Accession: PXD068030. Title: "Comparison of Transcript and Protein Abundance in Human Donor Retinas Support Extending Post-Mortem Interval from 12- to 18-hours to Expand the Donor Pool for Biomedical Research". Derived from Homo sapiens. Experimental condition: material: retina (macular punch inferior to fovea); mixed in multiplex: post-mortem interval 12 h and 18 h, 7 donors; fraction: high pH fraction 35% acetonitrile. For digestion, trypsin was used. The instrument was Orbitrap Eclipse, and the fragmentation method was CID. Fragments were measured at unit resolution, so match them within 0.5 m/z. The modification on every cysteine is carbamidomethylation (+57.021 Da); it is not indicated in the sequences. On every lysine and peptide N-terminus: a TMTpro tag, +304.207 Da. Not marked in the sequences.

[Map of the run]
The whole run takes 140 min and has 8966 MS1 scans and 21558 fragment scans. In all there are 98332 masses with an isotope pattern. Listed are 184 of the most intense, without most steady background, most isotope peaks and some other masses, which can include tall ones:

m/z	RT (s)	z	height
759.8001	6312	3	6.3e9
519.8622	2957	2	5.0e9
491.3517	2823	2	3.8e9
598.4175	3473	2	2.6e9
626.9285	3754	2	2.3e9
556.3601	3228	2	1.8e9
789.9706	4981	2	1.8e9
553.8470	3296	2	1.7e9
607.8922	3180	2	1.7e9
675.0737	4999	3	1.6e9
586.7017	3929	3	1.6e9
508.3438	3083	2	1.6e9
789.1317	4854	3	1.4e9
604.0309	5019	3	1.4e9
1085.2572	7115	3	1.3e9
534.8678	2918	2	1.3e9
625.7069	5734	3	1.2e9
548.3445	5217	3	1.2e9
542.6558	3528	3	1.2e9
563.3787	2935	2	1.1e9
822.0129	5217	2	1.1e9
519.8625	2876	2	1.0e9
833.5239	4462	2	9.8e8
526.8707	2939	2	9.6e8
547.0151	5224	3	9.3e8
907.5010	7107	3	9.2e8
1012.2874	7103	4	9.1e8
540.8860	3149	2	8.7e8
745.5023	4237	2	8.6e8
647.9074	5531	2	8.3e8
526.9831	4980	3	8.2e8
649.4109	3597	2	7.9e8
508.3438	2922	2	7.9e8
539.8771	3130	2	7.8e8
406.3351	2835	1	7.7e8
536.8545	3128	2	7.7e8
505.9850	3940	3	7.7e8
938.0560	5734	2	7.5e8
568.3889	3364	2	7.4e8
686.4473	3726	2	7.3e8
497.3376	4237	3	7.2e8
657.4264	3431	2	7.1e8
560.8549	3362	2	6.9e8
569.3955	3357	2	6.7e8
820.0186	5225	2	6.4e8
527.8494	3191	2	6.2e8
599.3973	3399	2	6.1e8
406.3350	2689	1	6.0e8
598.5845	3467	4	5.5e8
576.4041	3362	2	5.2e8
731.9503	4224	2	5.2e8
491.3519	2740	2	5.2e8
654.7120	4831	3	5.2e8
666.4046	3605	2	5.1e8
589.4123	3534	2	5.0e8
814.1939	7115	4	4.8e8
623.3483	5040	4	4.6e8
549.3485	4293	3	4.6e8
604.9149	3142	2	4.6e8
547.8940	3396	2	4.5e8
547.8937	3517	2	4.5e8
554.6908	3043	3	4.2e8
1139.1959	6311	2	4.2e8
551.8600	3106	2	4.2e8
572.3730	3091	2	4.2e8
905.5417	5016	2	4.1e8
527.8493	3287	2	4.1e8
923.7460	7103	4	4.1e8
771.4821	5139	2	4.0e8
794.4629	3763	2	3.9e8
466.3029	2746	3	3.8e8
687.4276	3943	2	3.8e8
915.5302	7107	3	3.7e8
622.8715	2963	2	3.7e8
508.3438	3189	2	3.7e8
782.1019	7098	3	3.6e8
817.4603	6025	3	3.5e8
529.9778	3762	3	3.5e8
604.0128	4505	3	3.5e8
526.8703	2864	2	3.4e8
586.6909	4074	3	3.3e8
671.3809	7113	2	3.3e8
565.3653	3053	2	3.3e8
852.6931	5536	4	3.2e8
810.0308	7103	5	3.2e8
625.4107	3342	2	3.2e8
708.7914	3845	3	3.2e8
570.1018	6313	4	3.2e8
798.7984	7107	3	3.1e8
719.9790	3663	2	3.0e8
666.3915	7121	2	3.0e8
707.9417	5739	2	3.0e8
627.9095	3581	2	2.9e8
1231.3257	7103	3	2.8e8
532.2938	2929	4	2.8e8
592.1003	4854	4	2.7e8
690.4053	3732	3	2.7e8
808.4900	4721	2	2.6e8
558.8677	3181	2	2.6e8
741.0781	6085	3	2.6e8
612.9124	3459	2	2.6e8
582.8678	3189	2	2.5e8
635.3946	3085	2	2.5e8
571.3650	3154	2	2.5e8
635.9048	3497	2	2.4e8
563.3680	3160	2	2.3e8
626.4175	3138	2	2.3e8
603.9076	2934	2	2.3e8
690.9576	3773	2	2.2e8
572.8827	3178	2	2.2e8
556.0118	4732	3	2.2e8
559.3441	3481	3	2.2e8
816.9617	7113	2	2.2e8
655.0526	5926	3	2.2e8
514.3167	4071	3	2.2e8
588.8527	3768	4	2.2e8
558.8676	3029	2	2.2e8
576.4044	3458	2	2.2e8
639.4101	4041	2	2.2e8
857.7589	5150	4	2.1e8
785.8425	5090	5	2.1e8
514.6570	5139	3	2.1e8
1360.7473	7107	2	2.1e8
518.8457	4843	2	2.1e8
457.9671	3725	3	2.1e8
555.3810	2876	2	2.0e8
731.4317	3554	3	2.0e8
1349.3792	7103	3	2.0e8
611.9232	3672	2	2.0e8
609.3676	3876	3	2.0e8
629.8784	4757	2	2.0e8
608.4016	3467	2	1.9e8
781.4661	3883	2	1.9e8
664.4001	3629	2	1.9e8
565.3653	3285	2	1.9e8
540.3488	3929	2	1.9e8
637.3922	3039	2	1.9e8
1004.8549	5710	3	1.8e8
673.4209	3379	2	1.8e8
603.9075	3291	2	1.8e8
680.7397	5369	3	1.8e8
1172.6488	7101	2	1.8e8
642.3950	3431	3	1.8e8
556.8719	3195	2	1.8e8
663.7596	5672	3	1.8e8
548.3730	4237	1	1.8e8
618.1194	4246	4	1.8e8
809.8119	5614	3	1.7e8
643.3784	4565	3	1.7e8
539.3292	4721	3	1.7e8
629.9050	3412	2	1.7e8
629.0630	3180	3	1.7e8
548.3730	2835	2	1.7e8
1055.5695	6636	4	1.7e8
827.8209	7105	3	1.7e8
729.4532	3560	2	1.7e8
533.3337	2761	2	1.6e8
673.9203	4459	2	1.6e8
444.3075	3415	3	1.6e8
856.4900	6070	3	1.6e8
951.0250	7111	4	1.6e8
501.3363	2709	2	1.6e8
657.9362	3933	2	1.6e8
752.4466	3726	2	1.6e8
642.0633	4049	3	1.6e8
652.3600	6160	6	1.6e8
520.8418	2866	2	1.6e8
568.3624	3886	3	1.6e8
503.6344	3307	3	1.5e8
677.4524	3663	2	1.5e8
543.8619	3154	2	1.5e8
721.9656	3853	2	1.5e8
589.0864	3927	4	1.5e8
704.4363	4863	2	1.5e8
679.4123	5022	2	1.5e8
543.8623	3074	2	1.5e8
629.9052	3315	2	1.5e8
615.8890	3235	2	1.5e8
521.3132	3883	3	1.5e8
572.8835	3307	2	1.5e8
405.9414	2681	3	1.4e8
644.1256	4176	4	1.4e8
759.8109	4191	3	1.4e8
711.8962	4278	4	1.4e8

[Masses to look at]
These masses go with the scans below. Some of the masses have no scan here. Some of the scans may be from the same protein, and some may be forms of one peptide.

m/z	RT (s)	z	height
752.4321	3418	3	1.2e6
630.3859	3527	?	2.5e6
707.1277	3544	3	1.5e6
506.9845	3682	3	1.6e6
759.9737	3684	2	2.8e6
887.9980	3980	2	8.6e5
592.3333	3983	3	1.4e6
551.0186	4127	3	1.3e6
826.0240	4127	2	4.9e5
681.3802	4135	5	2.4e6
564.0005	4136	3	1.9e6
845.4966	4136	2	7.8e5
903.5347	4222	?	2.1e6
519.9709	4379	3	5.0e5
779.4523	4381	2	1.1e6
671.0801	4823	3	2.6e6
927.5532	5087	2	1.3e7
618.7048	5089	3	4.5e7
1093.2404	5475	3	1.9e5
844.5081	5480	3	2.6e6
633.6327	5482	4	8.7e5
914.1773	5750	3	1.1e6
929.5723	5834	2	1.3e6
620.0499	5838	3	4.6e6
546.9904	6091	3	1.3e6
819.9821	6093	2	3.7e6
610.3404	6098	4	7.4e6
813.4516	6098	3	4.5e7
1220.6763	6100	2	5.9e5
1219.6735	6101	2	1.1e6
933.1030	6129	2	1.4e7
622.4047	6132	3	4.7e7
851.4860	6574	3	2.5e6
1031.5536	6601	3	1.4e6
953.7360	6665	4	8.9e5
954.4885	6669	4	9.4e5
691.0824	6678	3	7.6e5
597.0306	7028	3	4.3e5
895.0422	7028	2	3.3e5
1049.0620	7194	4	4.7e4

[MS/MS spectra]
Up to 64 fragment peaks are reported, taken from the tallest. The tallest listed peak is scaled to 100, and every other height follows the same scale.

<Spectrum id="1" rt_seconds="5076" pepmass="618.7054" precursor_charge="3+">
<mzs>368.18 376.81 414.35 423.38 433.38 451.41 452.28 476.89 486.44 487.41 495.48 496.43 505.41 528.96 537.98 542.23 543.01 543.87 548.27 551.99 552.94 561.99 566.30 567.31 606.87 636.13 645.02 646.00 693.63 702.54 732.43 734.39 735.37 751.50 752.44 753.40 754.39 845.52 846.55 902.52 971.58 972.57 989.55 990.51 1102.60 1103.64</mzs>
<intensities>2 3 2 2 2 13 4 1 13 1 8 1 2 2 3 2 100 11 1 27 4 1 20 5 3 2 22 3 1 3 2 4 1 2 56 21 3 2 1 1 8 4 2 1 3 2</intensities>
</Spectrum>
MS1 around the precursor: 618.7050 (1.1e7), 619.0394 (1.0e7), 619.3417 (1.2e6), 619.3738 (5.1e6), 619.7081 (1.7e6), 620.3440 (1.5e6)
Peak labels:
y1 +K	451.41
y2 +D	566.30
y3 +W	752.44
y3^2	376.81
b5	845.52
b6 +G	902.52
b7 +S	989.55
b7^2	495.48
b8 +I	1102.60
b8^2	551.99
b9^2 +W	645.02
b10^2 +D	702.54
y3-H2O	734.39
b5-H2O^2	414.35
b7-H2O	971.58
b7-H2O^2	486.44
b8-H2O^2	543.01
y1 M+1	452.28
y2 M+1	567.31
y3-H2O M+1	735.37
y3 M+1	753.40
b5 M+1	846.55
b7 M+1	990.51
b8 M+1	1103.64
What it could be:
- VNLTLGSIWDK - high
From: Isoform 2 of Neutral alpha-glucosidase AB (GANAB, Q14697-2)

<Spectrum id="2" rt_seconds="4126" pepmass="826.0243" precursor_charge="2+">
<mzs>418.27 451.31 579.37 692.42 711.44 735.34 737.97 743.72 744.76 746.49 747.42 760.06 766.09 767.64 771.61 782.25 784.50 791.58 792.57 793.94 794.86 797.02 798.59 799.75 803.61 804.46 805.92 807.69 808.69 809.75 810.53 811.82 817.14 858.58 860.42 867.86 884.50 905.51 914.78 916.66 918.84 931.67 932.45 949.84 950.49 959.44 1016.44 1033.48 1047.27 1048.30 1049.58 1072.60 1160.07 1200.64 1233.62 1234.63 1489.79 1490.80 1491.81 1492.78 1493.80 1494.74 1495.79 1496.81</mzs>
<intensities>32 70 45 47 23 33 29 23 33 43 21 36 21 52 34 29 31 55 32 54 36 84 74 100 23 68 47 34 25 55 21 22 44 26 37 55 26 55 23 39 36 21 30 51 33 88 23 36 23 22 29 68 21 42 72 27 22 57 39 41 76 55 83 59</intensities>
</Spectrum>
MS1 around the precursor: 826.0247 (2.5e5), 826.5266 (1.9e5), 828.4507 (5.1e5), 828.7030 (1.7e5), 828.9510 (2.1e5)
Peak labels:
y1 +K	451.31
y2 +Q	579.37
y3 +I	692.42
y4 +V	791.58
y5 +N	905.51
y6 +Q	1033.48
y8 +SL	1233.62
b1 +L	418.27
b4 +SLQ	746.49
b5 +N	860.42
b7 +VI	1072.60
b8 +Q	1200.64
parent-H2O^2	817.14
b4 M+1	747.42
y4 M+1	792.57
y8 M+1	1234.63
What it could be:
- LSLQNVIQK - high
From: Armadillo repeat-containing protein 1 (ARMC1, Q9NVT9)

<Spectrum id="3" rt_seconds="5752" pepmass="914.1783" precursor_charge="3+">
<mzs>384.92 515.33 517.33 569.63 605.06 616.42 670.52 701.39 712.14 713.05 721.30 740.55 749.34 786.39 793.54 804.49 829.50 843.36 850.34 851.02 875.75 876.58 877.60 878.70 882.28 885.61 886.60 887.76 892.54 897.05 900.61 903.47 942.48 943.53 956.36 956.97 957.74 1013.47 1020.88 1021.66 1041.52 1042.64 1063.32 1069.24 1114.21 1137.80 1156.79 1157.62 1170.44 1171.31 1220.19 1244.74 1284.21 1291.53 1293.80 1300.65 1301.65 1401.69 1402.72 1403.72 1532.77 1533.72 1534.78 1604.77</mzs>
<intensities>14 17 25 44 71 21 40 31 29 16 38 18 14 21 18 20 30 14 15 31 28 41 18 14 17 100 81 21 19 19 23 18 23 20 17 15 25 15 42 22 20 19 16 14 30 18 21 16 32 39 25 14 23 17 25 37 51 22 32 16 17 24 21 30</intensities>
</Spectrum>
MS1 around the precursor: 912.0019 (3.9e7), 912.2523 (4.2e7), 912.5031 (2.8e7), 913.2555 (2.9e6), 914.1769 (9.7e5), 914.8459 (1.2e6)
Peak labels:
y4	515.33
y5 +W	701.39
y6 +Q	829.50
y7 +L	942.48
y8 +V	1041.52
y9 +D	1156.79
y11 +GS	1300.65
y12 +T	1401.69
y13 +M	1532.77
y19^2	1063.32
b2 +VL	517.33
b3 +V	616.42
b5 +TS	804.49
b6 +V	903.47
b8 +PH	1137.80
b8^2	569.63
b9^2 +A	605.06
b10^2 +M	670.52
b11^2 +T	721.30
b12^2 +G	749.34
b14^2 +SD	850.34
b16^2 +VL	956.36
b17^2 +Q	1020.88
b19^2 +WI	1170.44
b5-H2O	786.39
b6-H2O	885.61
b11-H2O^2	712.14
b12-H2O^2	740.55
y9 M+1	1157.62
What it could be:
- VLVTSVPHAMTGSDVLQWIVQR - high
From: Regulator of G-protein signaling 9 (RGS9, O75916)

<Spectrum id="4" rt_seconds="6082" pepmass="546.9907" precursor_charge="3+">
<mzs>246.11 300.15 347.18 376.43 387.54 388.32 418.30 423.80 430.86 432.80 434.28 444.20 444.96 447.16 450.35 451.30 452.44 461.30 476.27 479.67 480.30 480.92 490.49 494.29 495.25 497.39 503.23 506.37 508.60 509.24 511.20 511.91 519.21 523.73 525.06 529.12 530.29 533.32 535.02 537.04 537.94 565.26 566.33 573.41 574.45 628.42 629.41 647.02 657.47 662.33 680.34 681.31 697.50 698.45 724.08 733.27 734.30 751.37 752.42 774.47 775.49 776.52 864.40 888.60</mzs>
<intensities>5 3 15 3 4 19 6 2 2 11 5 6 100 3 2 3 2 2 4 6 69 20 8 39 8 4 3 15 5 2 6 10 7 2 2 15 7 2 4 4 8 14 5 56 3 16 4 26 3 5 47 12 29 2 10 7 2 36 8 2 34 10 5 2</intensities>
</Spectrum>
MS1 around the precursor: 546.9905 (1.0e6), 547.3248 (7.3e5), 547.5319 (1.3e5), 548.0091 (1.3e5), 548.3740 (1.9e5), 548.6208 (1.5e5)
Peak labels:
y2 +AR	246.11
y3 +T	347.18
y4 +F	494.29
y5 +A	565.26
y6 +D	680.34
y7 +A	751.37
y8 +I	864.40
y8^2	432.80
y9^2 +F	506.37
b1 +L	418.30
b3 +PI	628.42
b4 +F	775.49
b4^2	388.32
b5 +I	888.60
b5^2	444.96
b6^2 +A	480.30
b8^2 +DA	573.41
b9^2 +F	647.02
b10^2 +T	697.50
y4-H2O	476.27
y6-H2O	662.33
b11-H2O^2	724.08
y4 M+1	495.25
y5 M+1	566.33
b3 M+1	629.41
y6 M+1	681.31
y7 M+1	752.42
b4 M+1	776.52
What it could be:
- LPIFIADAFTAR - high
From: Phenazine biosynthesis-like domain-containing protein (PBLD, P30039)

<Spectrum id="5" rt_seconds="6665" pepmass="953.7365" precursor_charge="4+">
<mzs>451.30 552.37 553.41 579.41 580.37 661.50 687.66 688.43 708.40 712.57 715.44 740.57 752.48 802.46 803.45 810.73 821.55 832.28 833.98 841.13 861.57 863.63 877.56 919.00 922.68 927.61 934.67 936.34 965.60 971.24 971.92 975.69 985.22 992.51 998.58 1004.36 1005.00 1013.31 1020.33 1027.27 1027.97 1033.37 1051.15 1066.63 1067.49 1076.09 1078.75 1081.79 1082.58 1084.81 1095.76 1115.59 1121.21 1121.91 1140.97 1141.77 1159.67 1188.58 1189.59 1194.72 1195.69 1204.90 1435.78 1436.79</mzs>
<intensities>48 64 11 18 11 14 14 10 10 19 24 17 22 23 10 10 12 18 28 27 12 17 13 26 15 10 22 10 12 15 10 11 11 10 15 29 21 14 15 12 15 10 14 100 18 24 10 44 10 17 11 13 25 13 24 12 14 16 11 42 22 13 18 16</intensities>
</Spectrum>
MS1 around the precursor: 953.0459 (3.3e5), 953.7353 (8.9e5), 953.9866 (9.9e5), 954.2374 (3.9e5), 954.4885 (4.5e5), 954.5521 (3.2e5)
Peak labels:
y1 +K	451.30
y2 +T	552.37
y3 +Y	715.44
y4 +S	802.46
y13^2	841.13
y14^2 +Y	922.68
b7	1188.58
b13^2	985.22
b14^2 +Y	1066.63
b17^2 +GQA	1194.72
b2-H2O	579.41
y2 M+1	553.41
y4 M+1	803.45
b7 M+1	1189.59
What it could be:
- EYANQFMWEYSTNYGQAPLSLLVSYTK - fairly high
From: Vitamin D-binding protein (GC, P02774)

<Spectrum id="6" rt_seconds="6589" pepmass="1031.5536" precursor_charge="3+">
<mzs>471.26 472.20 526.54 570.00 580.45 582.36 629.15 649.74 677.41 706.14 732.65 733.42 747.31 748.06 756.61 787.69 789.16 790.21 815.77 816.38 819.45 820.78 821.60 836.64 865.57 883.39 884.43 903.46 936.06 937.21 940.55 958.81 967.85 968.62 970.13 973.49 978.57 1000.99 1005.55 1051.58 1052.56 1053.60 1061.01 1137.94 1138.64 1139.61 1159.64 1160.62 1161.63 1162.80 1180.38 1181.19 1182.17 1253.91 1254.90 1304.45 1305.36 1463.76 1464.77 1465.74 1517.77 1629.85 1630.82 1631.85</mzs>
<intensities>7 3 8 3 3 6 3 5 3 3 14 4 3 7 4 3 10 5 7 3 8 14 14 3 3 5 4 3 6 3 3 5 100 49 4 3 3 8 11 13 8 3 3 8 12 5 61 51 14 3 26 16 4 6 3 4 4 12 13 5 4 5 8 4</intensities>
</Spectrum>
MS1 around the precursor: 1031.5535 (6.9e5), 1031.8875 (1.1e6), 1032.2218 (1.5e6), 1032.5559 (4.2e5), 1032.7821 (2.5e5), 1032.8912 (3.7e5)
Peak labels:
y2 +MK	582.36
y7	1051.58
y8 +S	1138.64
y8^2	570.00
y11 +PDL	1463.76
y11^2	732.65
y12^2 +L	789.16
y15^2 +PPY	967.85
y18^2 +PGW	1137.94
b4	819.45
b6 +PG	973.49
b7 +W	1159.64
b11	1629.85
y7 M+1	1052.56
y8 M+1	1139.61
b7 M+1	1160.62
y11 M+1	1464.77
What it could be:
- WLNTPGWPPYLPDLSPGDSLMK - fairly high
From: Aminopeptidase B (RNPEP, Q9H4A4)

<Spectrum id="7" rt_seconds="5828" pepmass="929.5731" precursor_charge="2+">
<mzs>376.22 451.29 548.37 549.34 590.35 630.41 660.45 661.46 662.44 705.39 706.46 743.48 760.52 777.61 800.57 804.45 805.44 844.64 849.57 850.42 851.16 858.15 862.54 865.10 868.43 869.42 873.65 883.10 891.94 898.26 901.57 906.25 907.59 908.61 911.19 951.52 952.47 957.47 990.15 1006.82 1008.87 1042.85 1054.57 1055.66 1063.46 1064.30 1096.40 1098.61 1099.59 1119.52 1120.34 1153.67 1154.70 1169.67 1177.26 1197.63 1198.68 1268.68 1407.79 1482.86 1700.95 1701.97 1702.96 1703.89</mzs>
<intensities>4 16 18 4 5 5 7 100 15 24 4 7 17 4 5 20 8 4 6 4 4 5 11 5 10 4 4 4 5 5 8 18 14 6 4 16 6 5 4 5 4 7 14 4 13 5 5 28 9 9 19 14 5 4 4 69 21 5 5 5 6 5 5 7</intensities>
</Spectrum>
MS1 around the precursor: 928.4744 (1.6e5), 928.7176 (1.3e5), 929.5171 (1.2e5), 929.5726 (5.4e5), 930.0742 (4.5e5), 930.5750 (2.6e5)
Peak labels:
y1 +K	451.29
y3 +PL	661.46
y4 +V	760.52
y5 +F	907.59
y6 +F	1054.57
y7 +V	1153.67
y8 +D	1268.68
y10 +TL	1482.86
b1 +A	376.22
b3 +TL	590.35
b4 +D	705.39
b5 +V	804.45
b6 +F	951.52
b7 +F	1098.61
b8 +V	1197.63
b10 +PL	1407.79
y4-NH3	743.48
a8	1169.67
y3 M+1	662.44
b4 M+1	706.46
b5 M+1	805.44
y5 M+1	908.61
b6 M+1	952.47
y6 M+1	1055.66
b7 M+1	1099.59
y7 M+1	1154.70
b8 M+1	1198.68
What it could be:
- ATLDVFFVPLK - high
From: CDKN2A-interacting protein (CDKN2AIP, Q9NXV6)

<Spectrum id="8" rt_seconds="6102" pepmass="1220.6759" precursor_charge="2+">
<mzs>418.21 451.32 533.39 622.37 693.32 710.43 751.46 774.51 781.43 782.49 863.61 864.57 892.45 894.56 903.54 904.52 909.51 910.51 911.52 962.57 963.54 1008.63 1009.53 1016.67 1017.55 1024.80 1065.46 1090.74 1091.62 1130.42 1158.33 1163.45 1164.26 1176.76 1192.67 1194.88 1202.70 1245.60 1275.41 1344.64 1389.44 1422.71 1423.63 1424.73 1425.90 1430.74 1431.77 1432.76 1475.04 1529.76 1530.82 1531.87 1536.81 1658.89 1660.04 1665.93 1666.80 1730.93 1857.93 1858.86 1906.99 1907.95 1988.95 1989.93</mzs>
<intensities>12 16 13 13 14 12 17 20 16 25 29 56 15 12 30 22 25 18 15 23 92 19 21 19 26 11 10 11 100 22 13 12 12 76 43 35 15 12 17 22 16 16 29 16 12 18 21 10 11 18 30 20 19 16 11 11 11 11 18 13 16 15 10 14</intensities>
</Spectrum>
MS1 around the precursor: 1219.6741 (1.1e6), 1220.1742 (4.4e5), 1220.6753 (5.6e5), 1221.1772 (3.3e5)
Peak labels:
y1 +K	451.32
y3 +QM	710.43
y4 +A	781.43
y5 +Q	909.51
y6 +V	1008.63
y7 +W	1194.88
y9 +NN[+0.9840]	1423.63
y10 +I	1536.81
y11 +E	1665.93
y13 +LQ	1906.99
b1 +L	418.21
b2 +D	533.39
b4 +LQ	774.51
b5 +E	903.54
b6 +I	1016.67
b8 +NN[+0.9840]	1245.60
b9 +W	1431.77
b10 +V	1530.82
b11 +Q	1658.89
b13 +AQ	1857.93
b14 +M	1988.95
y3-NH3	693.32
y5-NH3	892.45
b5 M+1	904.52
y5 M+1	910.51
y9 M+1	1424.73
b9 M+1	1432.76
b10 M+1	1531.87
b11 M+1	1660.04
y11 M+1	1666.80
b13 M+1	1858.86
y13 M+1	1907.95
b14 M+1	1989.93
What it could be:
- LDLQEINN[+0.9840]WVQAQMK via the M+1 peak - fairly high
From: Pigment epithelium-derived factor (SERPINF1, P36955)

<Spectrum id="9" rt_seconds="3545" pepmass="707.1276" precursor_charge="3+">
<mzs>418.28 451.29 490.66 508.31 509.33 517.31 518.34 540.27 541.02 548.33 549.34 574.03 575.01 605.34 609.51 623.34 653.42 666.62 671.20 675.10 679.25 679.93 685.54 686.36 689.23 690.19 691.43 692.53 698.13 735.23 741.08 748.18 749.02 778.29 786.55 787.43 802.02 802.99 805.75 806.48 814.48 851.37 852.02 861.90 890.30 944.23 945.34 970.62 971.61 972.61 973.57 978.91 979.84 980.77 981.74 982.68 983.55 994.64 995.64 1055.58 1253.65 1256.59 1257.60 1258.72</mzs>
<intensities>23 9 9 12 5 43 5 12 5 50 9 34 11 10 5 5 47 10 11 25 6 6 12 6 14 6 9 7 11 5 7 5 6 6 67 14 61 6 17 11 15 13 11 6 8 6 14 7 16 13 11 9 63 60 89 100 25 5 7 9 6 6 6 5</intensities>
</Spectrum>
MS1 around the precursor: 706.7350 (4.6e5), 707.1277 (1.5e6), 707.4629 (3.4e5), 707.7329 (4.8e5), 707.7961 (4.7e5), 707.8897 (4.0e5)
Peak labels:
y1 +K	451.29
y2 +P	548.33
y4^2 +VK	540.27
y5^2 +E	605.34
y6^2 +P	653.42
y9^2 +PVT	802.02
y10^2 +V	851.37
b1 +L	418.28
b2 +V	517.31
b5 +PVT	814.48
b9^2	786.55
b2 M+1	518.34
y2 M+1	549.34
What it could be:
- LVPVTPEVKPK - high
From: High mobility group nucleosome-binding domain-containing protein 5 (HMGN5, P82970)

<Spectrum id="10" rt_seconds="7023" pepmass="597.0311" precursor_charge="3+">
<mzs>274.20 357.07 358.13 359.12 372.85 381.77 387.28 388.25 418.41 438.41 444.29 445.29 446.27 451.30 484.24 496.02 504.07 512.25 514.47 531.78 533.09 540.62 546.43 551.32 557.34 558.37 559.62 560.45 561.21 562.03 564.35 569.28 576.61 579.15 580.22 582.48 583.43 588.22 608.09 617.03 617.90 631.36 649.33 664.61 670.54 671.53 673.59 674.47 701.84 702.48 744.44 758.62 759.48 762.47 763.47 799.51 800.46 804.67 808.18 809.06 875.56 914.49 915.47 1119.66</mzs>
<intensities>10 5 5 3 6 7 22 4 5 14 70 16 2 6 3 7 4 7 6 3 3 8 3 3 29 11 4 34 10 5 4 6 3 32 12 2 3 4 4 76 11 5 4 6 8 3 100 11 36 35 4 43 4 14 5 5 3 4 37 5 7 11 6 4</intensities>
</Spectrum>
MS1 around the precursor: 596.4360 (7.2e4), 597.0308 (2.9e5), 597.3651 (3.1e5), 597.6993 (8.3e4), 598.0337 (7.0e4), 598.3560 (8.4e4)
Peak labels:
y2 +VR	274.20
y3 +L	387.28
y4 +G	444.29
y5 +I	557.34
y6 +L	670.54
y7 +E	799.51
y8 +N[+0.9840]	914.49
y9^2 +L	514.47
b1 +I	418.41
b4 +SGS	649.33
b5 +I	762.47
b6 +L	875.56
b6^2	438.41
b8 +N[+0.9840]E	1119.66
b8^2	560.45
b9^2 +L	617.03
b10^2 +I	673.59
b11^2 +G	701.84
b12^2 +L	758.62
b13^2 +V	808.18
b4-H2O	631.36
b5-H2O	744.44
b8-H2O^2	551.32
y3 M+1	388.25
y4 M+1	445.29
y5 M+1	558.37
y6 M+1	671.53
b5 M+1	763.47
y7 M+1	800.46
y8 M+1	915.47
What it could be:
- ISGSILN[+0.9840]ELIGLVR - high
From: Cullin-associated NEDD8-dissociated protein 1 (CAND1, Q86VP6)

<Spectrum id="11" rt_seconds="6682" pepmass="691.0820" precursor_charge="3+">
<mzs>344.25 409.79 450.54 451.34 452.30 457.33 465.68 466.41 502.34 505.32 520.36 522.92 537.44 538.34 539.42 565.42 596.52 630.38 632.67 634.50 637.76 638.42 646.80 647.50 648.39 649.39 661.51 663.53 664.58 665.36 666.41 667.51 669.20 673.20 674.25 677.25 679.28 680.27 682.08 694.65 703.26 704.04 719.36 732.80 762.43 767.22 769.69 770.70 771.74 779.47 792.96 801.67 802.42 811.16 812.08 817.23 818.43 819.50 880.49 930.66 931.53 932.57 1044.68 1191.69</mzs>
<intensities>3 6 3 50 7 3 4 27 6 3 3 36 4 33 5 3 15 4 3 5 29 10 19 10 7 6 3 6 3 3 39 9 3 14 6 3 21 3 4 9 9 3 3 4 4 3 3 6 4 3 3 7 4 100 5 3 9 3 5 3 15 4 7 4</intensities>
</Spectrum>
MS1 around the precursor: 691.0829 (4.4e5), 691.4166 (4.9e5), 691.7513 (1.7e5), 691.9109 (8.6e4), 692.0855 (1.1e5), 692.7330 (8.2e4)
Peak labels:
y1 +K	451.34
y2 +S	538.34
y3 +Q	666.41
y4 +I	779.47
y5 +T	880.49
b4	719.36
b5 +V	818.43
b6 +L	931.53
b6^2	466.41
b7 +L	1044.68
b7^2	522.92
b8 +F	1191.69
b8^2	596.52
b9^2 +T	646.80
b10^2 +I	703.26
b12^2 +QS	811.16
y2-H2O	520.36
y4-NH3	762.43
b9-H2O^2	637.76
b10-H2O^2	694.65
y1 M+1	452.30
y2 M+1	539.42
y3 M+1	667.51
b5 M+1	819.50
b6 M+1	932.57
What it could be:
- GN[+0.9840]LEVLLFTIQSK - fairly high
From: Spectrin beta chain, non-erythrocytic 1 (SPTBN1, Q01082) (or a close relative)

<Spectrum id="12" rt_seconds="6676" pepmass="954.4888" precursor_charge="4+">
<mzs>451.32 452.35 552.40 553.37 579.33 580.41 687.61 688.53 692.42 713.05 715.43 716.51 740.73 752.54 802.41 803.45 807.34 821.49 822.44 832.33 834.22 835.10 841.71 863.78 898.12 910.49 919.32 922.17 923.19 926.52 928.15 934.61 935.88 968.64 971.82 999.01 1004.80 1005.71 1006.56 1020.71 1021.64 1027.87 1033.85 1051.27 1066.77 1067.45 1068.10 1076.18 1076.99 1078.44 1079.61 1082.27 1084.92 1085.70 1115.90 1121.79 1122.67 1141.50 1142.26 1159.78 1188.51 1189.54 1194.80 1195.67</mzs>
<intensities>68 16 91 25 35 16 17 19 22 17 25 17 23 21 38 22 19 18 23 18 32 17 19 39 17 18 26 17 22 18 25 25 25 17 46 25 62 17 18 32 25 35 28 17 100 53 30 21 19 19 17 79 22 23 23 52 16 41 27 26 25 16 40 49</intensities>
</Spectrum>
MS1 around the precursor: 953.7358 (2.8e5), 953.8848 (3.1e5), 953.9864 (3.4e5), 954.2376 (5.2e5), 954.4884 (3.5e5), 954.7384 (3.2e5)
Peak labels:
y1 +K	451.32
y2 +T	552.40
y3 +Y	715.43
y4 +S	802.41
y10^2	713.05
b5	910.49
b7 +FM	1188.51
b14^2	1066.77
b17^2 +GQA	1194.80
b2-H2O	579.33
y1 M+1	452.35
y2 M+1	553.37
b2-H2O M+1	580.41
y4 M+1	803.45
b7 M+1	1189.54
What it could be:
- EYANQFMWEYSTNYGQAPLSLLVSYTK via the M+3 peak - fairly high
From: Vitamin D-binding protein (GC, P02774)

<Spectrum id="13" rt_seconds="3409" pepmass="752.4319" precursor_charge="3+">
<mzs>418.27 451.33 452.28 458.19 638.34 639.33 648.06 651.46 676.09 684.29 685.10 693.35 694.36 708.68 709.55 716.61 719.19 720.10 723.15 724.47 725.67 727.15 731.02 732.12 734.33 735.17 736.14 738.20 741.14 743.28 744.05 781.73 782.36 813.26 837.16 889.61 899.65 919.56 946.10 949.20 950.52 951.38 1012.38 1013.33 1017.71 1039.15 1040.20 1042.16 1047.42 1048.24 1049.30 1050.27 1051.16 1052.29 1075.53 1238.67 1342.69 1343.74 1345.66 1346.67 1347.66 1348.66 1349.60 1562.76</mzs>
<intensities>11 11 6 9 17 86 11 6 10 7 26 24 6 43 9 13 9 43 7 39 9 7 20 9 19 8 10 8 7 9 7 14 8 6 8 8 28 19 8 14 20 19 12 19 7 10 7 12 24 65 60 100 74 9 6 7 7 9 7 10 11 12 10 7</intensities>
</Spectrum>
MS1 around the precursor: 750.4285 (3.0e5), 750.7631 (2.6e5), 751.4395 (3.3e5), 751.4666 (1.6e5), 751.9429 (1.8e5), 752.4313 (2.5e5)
Peak labels:
y4	458.19
y7 +GQK	1075.53
y8 +Y	1238.67
y9^2 +Q	684.29
y11 +PV	1562.76
y11^2	782.36
y13^2 +FQ	919.56
b1 +L	418.27
b3 +FQ	693.35
b5 +PV	889.61
b6 +Q	1017.71
b10^2	899.65
b12^2 +PE	1012.38
y10-H2O^2	724.47
y12-H2O^2	837.16
b9-H2O	1347.66
b3 M+1	694.36
What it could be:
- LFQPVQYGQKPEGR - high
From: E1A-binding protein p400 (EP400, Q96L91)

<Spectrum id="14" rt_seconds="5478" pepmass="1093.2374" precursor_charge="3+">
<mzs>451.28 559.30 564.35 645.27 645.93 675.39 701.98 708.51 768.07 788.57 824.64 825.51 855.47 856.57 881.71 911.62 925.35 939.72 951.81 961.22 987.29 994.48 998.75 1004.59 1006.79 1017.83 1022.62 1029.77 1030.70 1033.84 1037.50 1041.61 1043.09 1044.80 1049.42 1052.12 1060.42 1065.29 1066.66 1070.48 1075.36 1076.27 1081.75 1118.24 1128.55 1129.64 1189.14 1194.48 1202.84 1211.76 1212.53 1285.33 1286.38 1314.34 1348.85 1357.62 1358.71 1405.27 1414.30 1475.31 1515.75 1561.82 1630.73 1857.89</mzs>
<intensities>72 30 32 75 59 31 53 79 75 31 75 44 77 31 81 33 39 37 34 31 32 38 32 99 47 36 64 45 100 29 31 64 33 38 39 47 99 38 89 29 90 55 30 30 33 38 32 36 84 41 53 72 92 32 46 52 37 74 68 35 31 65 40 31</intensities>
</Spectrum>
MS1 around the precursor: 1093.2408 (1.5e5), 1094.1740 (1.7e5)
Peak labels:
y1 +K	451.28
y2 +L	564.35
y4 +GS	708.51
y5 +F	855.47
y6 +W	1041.61
y7 +S	1128.55
y11	1515.75
y12 +N[+0.9840]	1630.73
y14 +NL	1857.89
b11^2	768.07
b12^2 +L	824.64
b14^2 +N[+0.9840]S	925.35
b15^2 +A	961.22
b17^2 +ND	1075.36
b19^2 +SW	1212.53
b21^2 +FG	1314.34
b23^2 +SL	1414.30
b7-H2O^2	559.30
y9 or b22^2	1357.62
y5 M+1	856.57
What it could be:
- TCAHLFTATINLN[+0.9840]SANDSWFGSLK - medium
- TCAHLFTATIN[+0.9840]LNSANDSWFGSLK - very low
- TCAHLFTATINLNSANDSWFGSLK via the M+1 peak - very low
- TCAHLFTATINLNSAN[+0.9840]DSWFGSLK - very low
From: Tight junction protein 2 (TJP2, Q9UDY2)

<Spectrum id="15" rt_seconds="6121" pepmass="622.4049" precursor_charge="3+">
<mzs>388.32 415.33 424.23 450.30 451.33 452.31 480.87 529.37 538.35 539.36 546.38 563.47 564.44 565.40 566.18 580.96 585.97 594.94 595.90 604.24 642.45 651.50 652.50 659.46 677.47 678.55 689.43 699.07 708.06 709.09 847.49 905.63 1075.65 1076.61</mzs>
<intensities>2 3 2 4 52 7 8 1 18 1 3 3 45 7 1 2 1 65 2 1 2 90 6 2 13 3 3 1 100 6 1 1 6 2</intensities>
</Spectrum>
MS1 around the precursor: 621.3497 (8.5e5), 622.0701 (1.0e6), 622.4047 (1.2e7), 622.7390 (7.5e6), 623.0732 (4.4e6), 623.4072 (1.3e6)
Peak labels:
y1 +K	451.33
y2 +I	564.44
y3 +L	677.47
y5 +DI	905.63
b4	689.43
b6 +SA	847.49
b6^2	424.23
b7^2 +L	480.87
b8 +D	1075.65
b8^2	538.35
b9^2 +I	594.94
b10^2 +L	651.50
b11^2 +I	708.06
y2-H2O	546.38
b6-H2O^2	415.33
y1 M+1	452.31
y2 M+1	565.40
y3 M+1	678.55
b8 M+1	1076.61
What it could be:
- LGTLSALDILIK - high
From: Cullin-associated NEDD8-dissociated protein 1 (CAND1, Q86VP6)

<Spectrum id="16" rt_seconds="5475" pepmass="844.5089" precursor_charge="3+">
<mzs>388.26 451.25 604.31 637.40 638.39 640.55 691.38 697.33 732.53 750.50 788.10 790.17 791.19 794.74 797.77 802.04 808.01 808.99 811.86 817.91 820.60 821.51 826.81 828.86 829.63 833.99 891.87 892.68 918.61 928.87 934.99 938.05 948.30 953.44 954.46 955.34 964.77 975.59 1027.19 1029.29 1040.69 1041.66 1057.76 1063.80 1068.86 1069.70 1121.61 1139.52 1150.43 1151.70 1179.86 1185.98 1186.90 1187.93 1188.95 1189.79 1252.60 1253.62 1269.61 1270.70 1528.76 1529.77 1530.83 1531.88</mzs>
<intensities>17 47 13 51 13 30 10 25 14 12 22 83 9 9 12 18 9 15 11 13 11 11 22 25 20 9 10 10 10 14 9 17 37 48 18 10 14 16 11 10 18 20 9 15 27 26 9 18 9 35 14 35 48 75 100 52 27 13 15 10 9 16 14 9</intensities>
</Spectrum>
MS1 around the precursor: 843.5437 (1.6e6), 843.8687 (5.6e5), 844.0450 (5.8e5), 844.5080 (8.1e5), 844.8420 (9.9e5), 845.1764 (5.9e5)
Peak labels:
y1 +K	451.25
y2 +W	637.40
y3 +L	750.50
y5^2 +KP	640.55
y8^2 +SVL	790.17
y11^2 +SFD	964.77
y12^2 +E	1029.29
b3 +GIE	604.31
b4 +S	691.38
b6 +FD	953.44
b8 +SV	1139.52
b9 +L	1252.60
b12^2 +KPL	948.30
b10-H2O^2	833.99
y2 M+1	638.39
b6 M+1	954.46
b9 M+1	1253.62
What it could be:
- GIESFDSVLKPLWK - high
From: Splicing factor 3B subunit 1 (SF3B1, O75533)

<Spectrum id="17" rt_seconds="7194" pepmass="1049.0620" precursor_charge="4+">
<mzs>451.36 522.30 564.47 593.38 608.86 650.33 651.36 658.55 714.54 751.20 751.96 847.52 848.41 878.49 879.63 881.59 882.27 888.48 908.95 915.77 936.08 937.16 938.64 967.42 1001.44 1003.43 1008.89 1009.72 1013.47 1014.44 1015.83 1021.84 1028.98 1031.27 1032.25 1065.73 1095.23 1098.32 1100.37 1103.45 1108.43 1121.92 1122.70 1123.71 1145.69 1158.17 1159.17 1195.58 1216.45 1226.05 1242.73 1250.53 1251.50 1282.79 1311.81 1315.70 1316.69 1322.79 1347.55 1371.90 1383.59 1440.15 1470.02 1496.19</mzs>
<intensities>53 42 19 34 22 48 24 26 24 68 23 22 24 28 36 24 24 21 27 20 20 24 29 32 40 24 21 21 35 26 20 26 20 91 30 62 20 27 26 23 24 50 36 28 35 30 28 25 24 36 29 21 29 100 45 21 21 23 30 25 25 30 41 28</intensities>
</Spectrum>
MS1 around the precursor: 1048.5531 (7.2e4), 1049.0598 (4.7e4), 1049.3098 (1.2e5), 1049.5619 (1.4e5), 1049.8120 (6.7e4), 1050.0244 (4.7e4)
Peak labels:
y1 +K	451.36
y2 +A	522.30
y3 +A	593.38
y4 +G	650.33
y6 +DL	878.49
y23^2	1347.55
y25^2 +NA	1440.15
b3 +YFV	714.54
b5 +SS	888.48
b8 +GSI	1145.69
b9 +A	1216.45
b10 +V	1315.70
b17^2	1008.89
b18^2 +L	1065.73
b19^2 +L	1121.92
b24^2	1371.90
b26-H2O^2	1470.02
y4 M+1	651.36
b10 M+1	1316.69
What it could be:
- YFVSSGSIAVNADSSVQLLAEEAVTLDMLDLGAAK - fairly high
From: ATP synthase F(1) complex subunit delta, mitochondrial (ATP5F1D, P30049)

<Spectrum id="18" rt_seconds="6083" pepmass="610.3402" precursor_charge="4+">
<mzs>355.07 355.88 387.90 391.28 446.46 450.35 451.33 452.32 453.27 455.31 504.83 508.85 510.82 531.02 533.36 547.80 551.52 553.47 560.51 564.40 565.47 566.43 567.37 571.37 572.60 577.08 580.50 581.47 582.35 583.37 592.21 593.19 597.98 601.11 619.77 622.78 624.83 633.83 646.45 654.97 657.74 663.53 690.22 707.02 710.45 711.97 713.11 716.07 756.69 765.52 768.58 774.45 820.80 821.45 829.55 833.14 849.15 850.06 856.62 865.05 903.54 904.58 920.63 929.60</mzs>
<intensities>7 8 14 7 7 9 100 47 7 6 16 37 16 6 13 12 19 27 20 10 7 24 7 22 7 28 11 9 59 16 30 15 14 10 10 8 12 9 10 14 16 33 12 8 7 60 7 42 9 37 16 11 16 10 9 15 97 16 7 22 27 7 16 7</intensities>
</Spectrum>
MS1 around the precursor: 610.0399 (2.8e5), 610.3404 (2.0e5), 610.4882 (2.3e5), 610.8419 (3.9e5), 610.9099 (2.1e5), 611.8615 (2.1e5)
Peak labels:
y1 +K	451.33
y2 +M	582.35
y3 +Q	710.45
y3^2	355.88
y4^2 +A	391.28
y5^2 +Q	455.31
y7^2 +WV	597.98
y8^2 +N	654.97
y9^2 +N	711.97
y10^2 +I	768.58
y11^2 +E	833.14
b2 +LD	533.36
b3 +L	646.45
b4 +Q	774.45
b5 +E	903.54
b8^2 +INN	622.78
b9^2 +W	716.07
b10^2 +V	765.52
b11^2 +Q	829.55
b12^2 +A	865.05
y2-H2O	564.40
b9-H2O^2	707.02
y2 M+1	583.37
b5 M+1	904.58
What it could be:
- LDLQEINNWVQAQMK - high
From: Pigment epithelium-derived factor (SERPINF1, P36955)

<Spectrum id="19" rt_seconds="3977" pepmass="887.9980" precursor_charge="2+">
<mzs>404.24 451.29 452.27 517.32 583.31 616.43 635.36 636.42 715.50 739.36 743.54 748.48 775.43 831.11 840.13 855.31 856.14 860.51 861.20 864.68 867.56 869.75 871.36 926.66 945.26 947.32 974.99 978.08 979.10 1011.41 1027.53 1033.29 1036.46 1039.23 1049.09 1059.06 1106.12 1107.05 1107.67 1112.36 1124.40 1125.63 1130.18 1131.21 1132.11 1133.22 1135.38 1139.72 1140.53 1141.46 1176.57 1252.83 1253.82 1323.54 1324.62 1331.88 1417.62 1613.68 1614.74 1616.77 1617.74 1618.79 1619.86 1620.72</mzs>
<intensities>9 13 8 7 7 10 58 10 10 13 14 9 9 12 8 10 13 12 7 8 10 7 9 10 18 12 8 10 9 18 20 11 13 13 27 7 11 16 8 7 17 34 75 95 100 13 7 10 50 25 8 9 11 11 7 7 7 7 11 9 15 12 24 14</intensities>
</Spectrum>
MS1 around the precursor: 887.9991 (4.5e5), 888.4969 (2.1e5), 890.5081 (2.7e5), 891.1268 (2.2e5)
Peak labels:
y1 +K	451.29
y3 +PS	635.36
y4 +L	748.48
y6 +CQ	1036.46
y9 +MGV	1323.54
b1 +F	452.27
b2 +M	583.31
b4 +GV	739.36
b6 +CQ	1027.53
b7 +L	1140.53
b9 +PS	1324.62
a5	871.36
y3 M+1	636.42
b7 M+1	1141.46
What it could be:
- FMGVCQLPSK - high
From: DNA polymerase beta (POLB, P06746)

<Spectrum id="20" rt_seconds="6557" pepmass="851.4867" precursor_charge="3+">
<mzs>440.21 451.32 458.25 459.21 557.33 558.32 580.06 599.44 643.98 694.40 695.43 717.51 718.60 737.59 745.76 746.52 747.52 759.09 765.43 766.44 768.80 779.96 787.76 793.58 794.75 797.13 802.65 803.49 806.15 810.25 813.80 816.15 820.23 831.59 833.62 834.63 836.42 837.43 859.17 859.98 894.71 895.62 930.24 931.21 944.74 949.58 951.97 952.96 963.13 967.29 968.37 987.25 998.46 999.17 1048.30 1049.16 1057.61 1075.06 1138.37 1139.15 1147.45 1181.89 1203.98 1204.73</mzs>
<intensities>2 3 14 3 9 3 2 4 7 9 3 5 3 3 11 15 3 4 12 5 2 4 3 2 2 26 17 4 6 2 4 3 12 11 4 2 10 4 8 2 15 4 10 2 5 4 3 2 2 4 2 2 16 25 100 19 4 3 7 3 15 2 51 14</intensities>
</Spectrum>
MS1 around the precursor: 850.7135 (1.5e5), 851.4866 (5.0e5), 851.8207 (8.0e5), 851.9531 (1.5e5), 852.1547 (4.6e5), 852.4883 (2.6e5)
Peak labels:
y4	458.25
y5 +V	557.33
y6 +H	694.40
y7 +A	765.43
y8 +A	836.42
y9 +L	949.58
b4	746.52
b7 +PTL	1057.61
b11^2	717.51
b12^2 +G	745.76
b13^2 +I	802.65
b15^2 +LA	894.71
b16^2 +A	930.24
b17^2 +H	998.46
b18^2 +V	1048.30
b20^2 +PT	1147.45
b21^2 +L	1203.98
y4-H2O	440.21
y4 M+1	459.21
y5 M+1	558.32
y6 M+1	695.43
b4 M+1	747.52
y7 M+1	766.44
y8 M+1	837.43
What it could be:
- QVDVPTLTGAFGILAAHVPTLQ - high
From: ATP synthase F(1) complex subunit delta, mitochondrial (ATP5F1D, P30049)

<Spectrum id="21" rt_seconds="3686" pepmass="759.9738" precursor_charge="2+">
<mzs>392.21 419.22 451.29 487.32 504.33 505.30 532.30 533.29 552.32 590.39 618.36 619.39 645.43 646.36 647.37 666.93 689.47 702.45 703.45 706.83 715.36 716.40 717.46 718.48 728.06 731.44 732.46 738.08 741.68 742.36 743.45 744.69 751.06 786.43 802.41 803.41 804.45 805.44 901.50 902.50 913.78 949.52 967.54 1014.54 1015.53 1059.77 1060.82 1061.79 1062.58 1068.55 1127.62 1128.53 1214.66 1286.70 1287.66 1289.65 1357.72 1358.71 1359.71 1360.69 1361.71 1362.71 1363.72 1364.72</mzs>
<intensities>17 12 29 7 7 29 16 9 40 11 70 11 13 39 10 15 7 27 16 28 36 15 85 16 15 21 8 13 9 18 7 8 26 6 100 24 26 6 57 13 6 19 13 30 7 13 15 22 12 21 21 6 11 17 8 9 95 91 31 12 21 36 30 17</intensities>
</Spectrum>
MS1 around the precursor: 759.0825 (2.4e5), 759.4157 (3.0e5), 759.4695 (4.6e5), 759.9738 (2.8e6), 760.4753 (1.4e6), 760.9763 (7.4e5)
Compared with scan 5, this peptide measures about 2292.98 Da lighter. Shared peaks include scan 5's y1, y2, y3 and y4.
Peak labels:
y1 +K	451.29
y2 +T	552.32
y3 +Y	715.36
y4 +S	802.41
y5 +V	901.50
y6 +L	1014.54
y7 +L	1127.62
b1 +S	392.21
b2 +L	505.30
b3 +L	618.36
b4 +V	717.46
b5 +S	804.45
b6 +Y	967.54
b7 +T	1068.55
b2-H2O	487.32
b5-H2O	786.43
b6-H2O	949.52
a3	590.39
a4	689.47
parent-H2O^2	751.06
b3 M+1	619.39
y3 M+1	716.40
b4 M+1	718.48
y4 M+1	803.41
b5 M+1	805.44
y5 M+1	902.50
y6 M+1	1015.53
y7 M+1	1128.53
What it could be:
- SLLVSYTK - high
From: Vitamin D-binding protein (GC, P02774)

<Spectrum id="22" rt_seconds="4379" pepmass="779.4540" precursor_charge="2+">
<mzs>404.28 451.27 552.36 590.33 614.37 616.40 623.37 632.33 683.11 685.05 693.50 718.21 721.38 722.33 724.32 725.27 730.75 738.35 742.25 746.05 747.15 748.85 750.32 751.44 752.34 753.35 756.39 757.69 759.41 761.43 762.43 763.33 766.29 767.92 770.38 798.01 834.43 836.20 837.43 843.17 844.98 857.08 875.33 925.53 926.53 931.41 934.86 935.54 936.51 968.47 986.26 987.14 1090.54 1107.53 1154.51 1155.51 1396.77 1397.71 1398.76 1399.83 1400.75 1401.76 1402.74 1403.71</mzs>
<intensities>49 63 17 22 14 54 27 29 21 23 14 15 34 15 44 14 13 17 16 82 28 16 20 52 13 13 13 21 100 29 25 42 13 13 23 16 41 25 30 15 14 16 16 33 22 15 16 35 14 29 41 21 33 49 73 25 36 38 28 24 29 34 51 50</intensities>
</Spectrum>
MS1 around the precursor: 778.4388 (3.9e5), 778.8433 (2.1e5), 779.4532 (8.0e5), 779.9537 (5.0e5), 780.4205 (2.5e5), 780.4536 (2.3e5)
Peak labels:
y1 +K	451.27
y3 +GD	623.37
y4 +T	724.32
y5 +L	837.43
y6 +M	968.47
y7 +W	1154.51
b1 +V	404.28
b2 +W	590.33
b3 +M	721.38
b4 +L	834.43
b5 +T	935.54
b7 +GD	1107.53
a3	693.50
parent-H2O^2	770.38
b3 M+1	722.33
y4 M+1	725.27
b5 M+1	936.51
y7 M+1	1155.51
What it could be:
- VWMLTGDK - high
From: Probable phospholipid-transporting ATPase IIA (ATP9A, O75110)

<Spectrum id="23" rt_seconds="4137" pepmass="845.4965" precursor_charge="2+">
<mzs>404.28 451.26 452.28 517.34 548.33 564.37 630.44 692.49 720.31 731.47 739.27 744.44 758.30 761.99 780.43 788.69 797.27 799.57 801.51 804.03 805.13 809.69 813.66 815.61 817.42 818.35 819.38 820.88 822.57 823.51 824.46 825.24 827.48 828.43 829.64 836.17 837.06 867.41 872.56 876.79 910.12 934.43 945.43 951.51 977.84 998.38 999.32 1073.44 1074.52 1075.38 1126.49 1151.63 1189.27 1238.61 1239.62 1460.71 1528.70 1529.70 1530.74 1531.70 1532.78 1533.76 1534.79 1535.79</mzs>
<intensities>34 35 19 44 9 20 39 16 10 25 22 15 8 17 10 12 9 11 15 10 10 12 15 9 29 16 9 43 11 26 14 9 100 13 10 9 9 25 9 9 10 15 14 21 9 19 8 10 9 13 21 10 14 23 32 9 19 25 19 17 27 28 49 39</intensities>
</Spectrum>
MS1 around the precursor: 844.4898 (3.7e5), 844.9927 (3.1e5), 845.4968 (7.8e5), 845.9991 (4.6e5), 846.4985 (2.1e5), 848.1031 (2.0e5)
Peak labels:
y1 +K	451.26
y2 +L	564.37
y3 +Q	692.49
y4 +M	823.51
y5 +Q	951.51
y7 +SI	1151.63
y8 +S	1238.61
b4	739.27
b5 +Q	867.41
b6 +M	998.38
b7 +Q	1126.49
b8 +L	1239.62
y4 M+1	824.46
b6 M+1	999.32
What it could be:
- FSSIQMQLK - high
From: Pre-B-cell leukemia transcription factor 1 (PBX1, P40424) (or a close relative)

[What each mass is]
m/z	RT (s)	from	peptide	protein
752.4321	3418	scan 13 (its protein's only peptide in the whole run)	LFQPVQYGQKPEGR	EP400 (rests on one peptide)
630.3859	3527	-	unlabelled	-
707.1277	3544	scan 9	LVPVTPEVKPK	HMGN5
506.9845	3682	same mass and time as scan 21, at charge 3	SLLVSYTK	GC
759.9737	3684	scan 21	SLLVSYTK	GC
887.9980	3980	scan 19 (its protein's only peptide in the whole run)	FMGVCQLPSK	POLB (rests on one peptide)
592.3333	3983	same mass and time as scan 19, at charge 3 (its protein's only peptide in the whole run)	FMGVCQLPSK	POLB (rests on one peptide)
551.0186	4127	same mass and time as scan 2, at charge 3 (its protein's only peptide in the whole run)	LSLQNVIQK	ARMC1 (rests on one peptide)
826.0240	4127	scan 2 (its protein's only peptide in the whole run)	LSLQNVIQK	ARMC1 (rests on one peptide)
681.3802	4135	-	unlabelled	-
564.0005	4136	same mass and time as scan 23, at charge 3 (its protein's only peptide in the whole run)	FSSIQMQLK	PBX1 (or a close relative) (rests on one peptide)
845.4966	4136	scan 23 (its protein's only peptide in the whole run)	FSSIQMQLK	PBX1 (or a close relative) (rests on one peptide)
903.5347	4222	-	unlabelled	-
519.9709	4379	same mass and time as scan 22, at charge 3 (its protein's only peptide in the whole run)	VWMLTGDK	ATP9A (rests on one peptide)
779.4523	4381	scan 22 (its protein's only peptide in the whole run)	VWMLTGDK	ATP9A (rests on one peptide)
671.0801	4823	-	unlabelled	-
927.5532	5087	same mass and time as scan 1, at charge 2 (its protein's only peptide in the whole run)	VNLTLGSIWDK	GANAB (rests on one peptide)
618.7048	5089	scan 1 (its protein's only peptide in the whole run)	VNLTLGSIWDK	GANAB (rests on one peptide)
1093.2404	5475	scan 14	TCAHLFTATINLN[+0.9840]SANDSWFGSLK (modification uncertain)	TJP2
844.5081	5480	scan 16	GIESFDSVLKPLWK	SF3B1
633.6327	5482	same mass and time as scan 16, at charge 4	GIESFDSVLKPLWK	SF3B1
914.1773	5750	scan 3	VLVTSVPHAMTGSDVLQWIVQR	RGS9
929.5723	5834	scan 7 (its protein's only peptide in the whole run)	ATLDVFFVPLK	CDKN2AIP (rests on one peptide)
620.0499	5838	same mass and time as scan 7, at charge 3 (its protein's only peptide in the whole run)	ATLDVFFVPLK	CDKN2AIP (rests on one peptide)
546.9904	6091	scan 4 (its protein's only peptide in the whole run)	LPIFIADAFTAR	PBLD (rests on one peptide)
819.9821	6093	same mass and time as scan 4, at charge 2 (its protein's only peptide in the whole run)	LPIFIADAFTAR	PBLD (rests on one peptide)
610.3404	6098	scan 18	LDLQEINNWVQAQMK	SERPINF1
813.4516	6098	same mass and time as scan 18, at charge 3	LDLQEINNWVQAQMK	SERPINF1
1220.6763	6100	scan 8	LDLQEINN[+0.9840]WVQAQMK via the M+1 peak	SERPINF1
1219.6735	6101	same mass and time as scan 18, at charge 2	LDLQEINNWVQAQMK	SERPINF1
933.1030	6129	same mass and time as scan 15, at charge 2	LGTLSALDILIK	CAND1
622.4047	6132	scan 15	LGTLSALDILIK	CAND1
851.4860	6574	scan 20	QVDVPTLTGAFGILAAHVPTLQ	ATP5F1D
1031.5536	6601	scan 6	WLNTPGWPPYLPDLSPGDSLMK	RNPEP
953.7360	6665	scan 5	EYANQFMWEYSTNYGQAPLSLLVSYTK	GC
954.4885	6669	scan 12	EYANQFMWEYSTNYGQAPLSLLVSYTK via the M+3 peak	GC
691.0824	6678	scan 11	GN[+0.9840]LEVLLFTIQSK	SPTBN1 (or a close relative)
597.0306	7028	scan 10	ISGSILN[+0.9840]ELIGLVR	CAND1
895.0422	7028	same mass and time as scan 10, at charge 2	ISGSILN[+0.9840]ELIGLVR	CAND1
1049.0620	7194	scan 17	YFVSSGSIAVNADSSVQLLAEEAVTLDMLDLGAAK	ATP5F1D

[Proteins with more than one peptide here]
- Scans 5, 12 and 21: 2 peptides of Vitamin D-binding protein (GC, P02774). These scans cover residues 154-180 of its 474 residues.
- Scans 10 and 15: 2 peptides of Cullin-associated NEDD8-dissociated protein 1 (CAND1, Q86VP6). These scans cover residues 668-679 and 730-743 of its 1230 residues.
- Scans 17 and 20: 2 peptides of ATP synthase F(1) complex subunit delta, mitochondrial (ATP5F1D, P30049). These scans cover residues 57-78 and 97-131 of its 168 residues.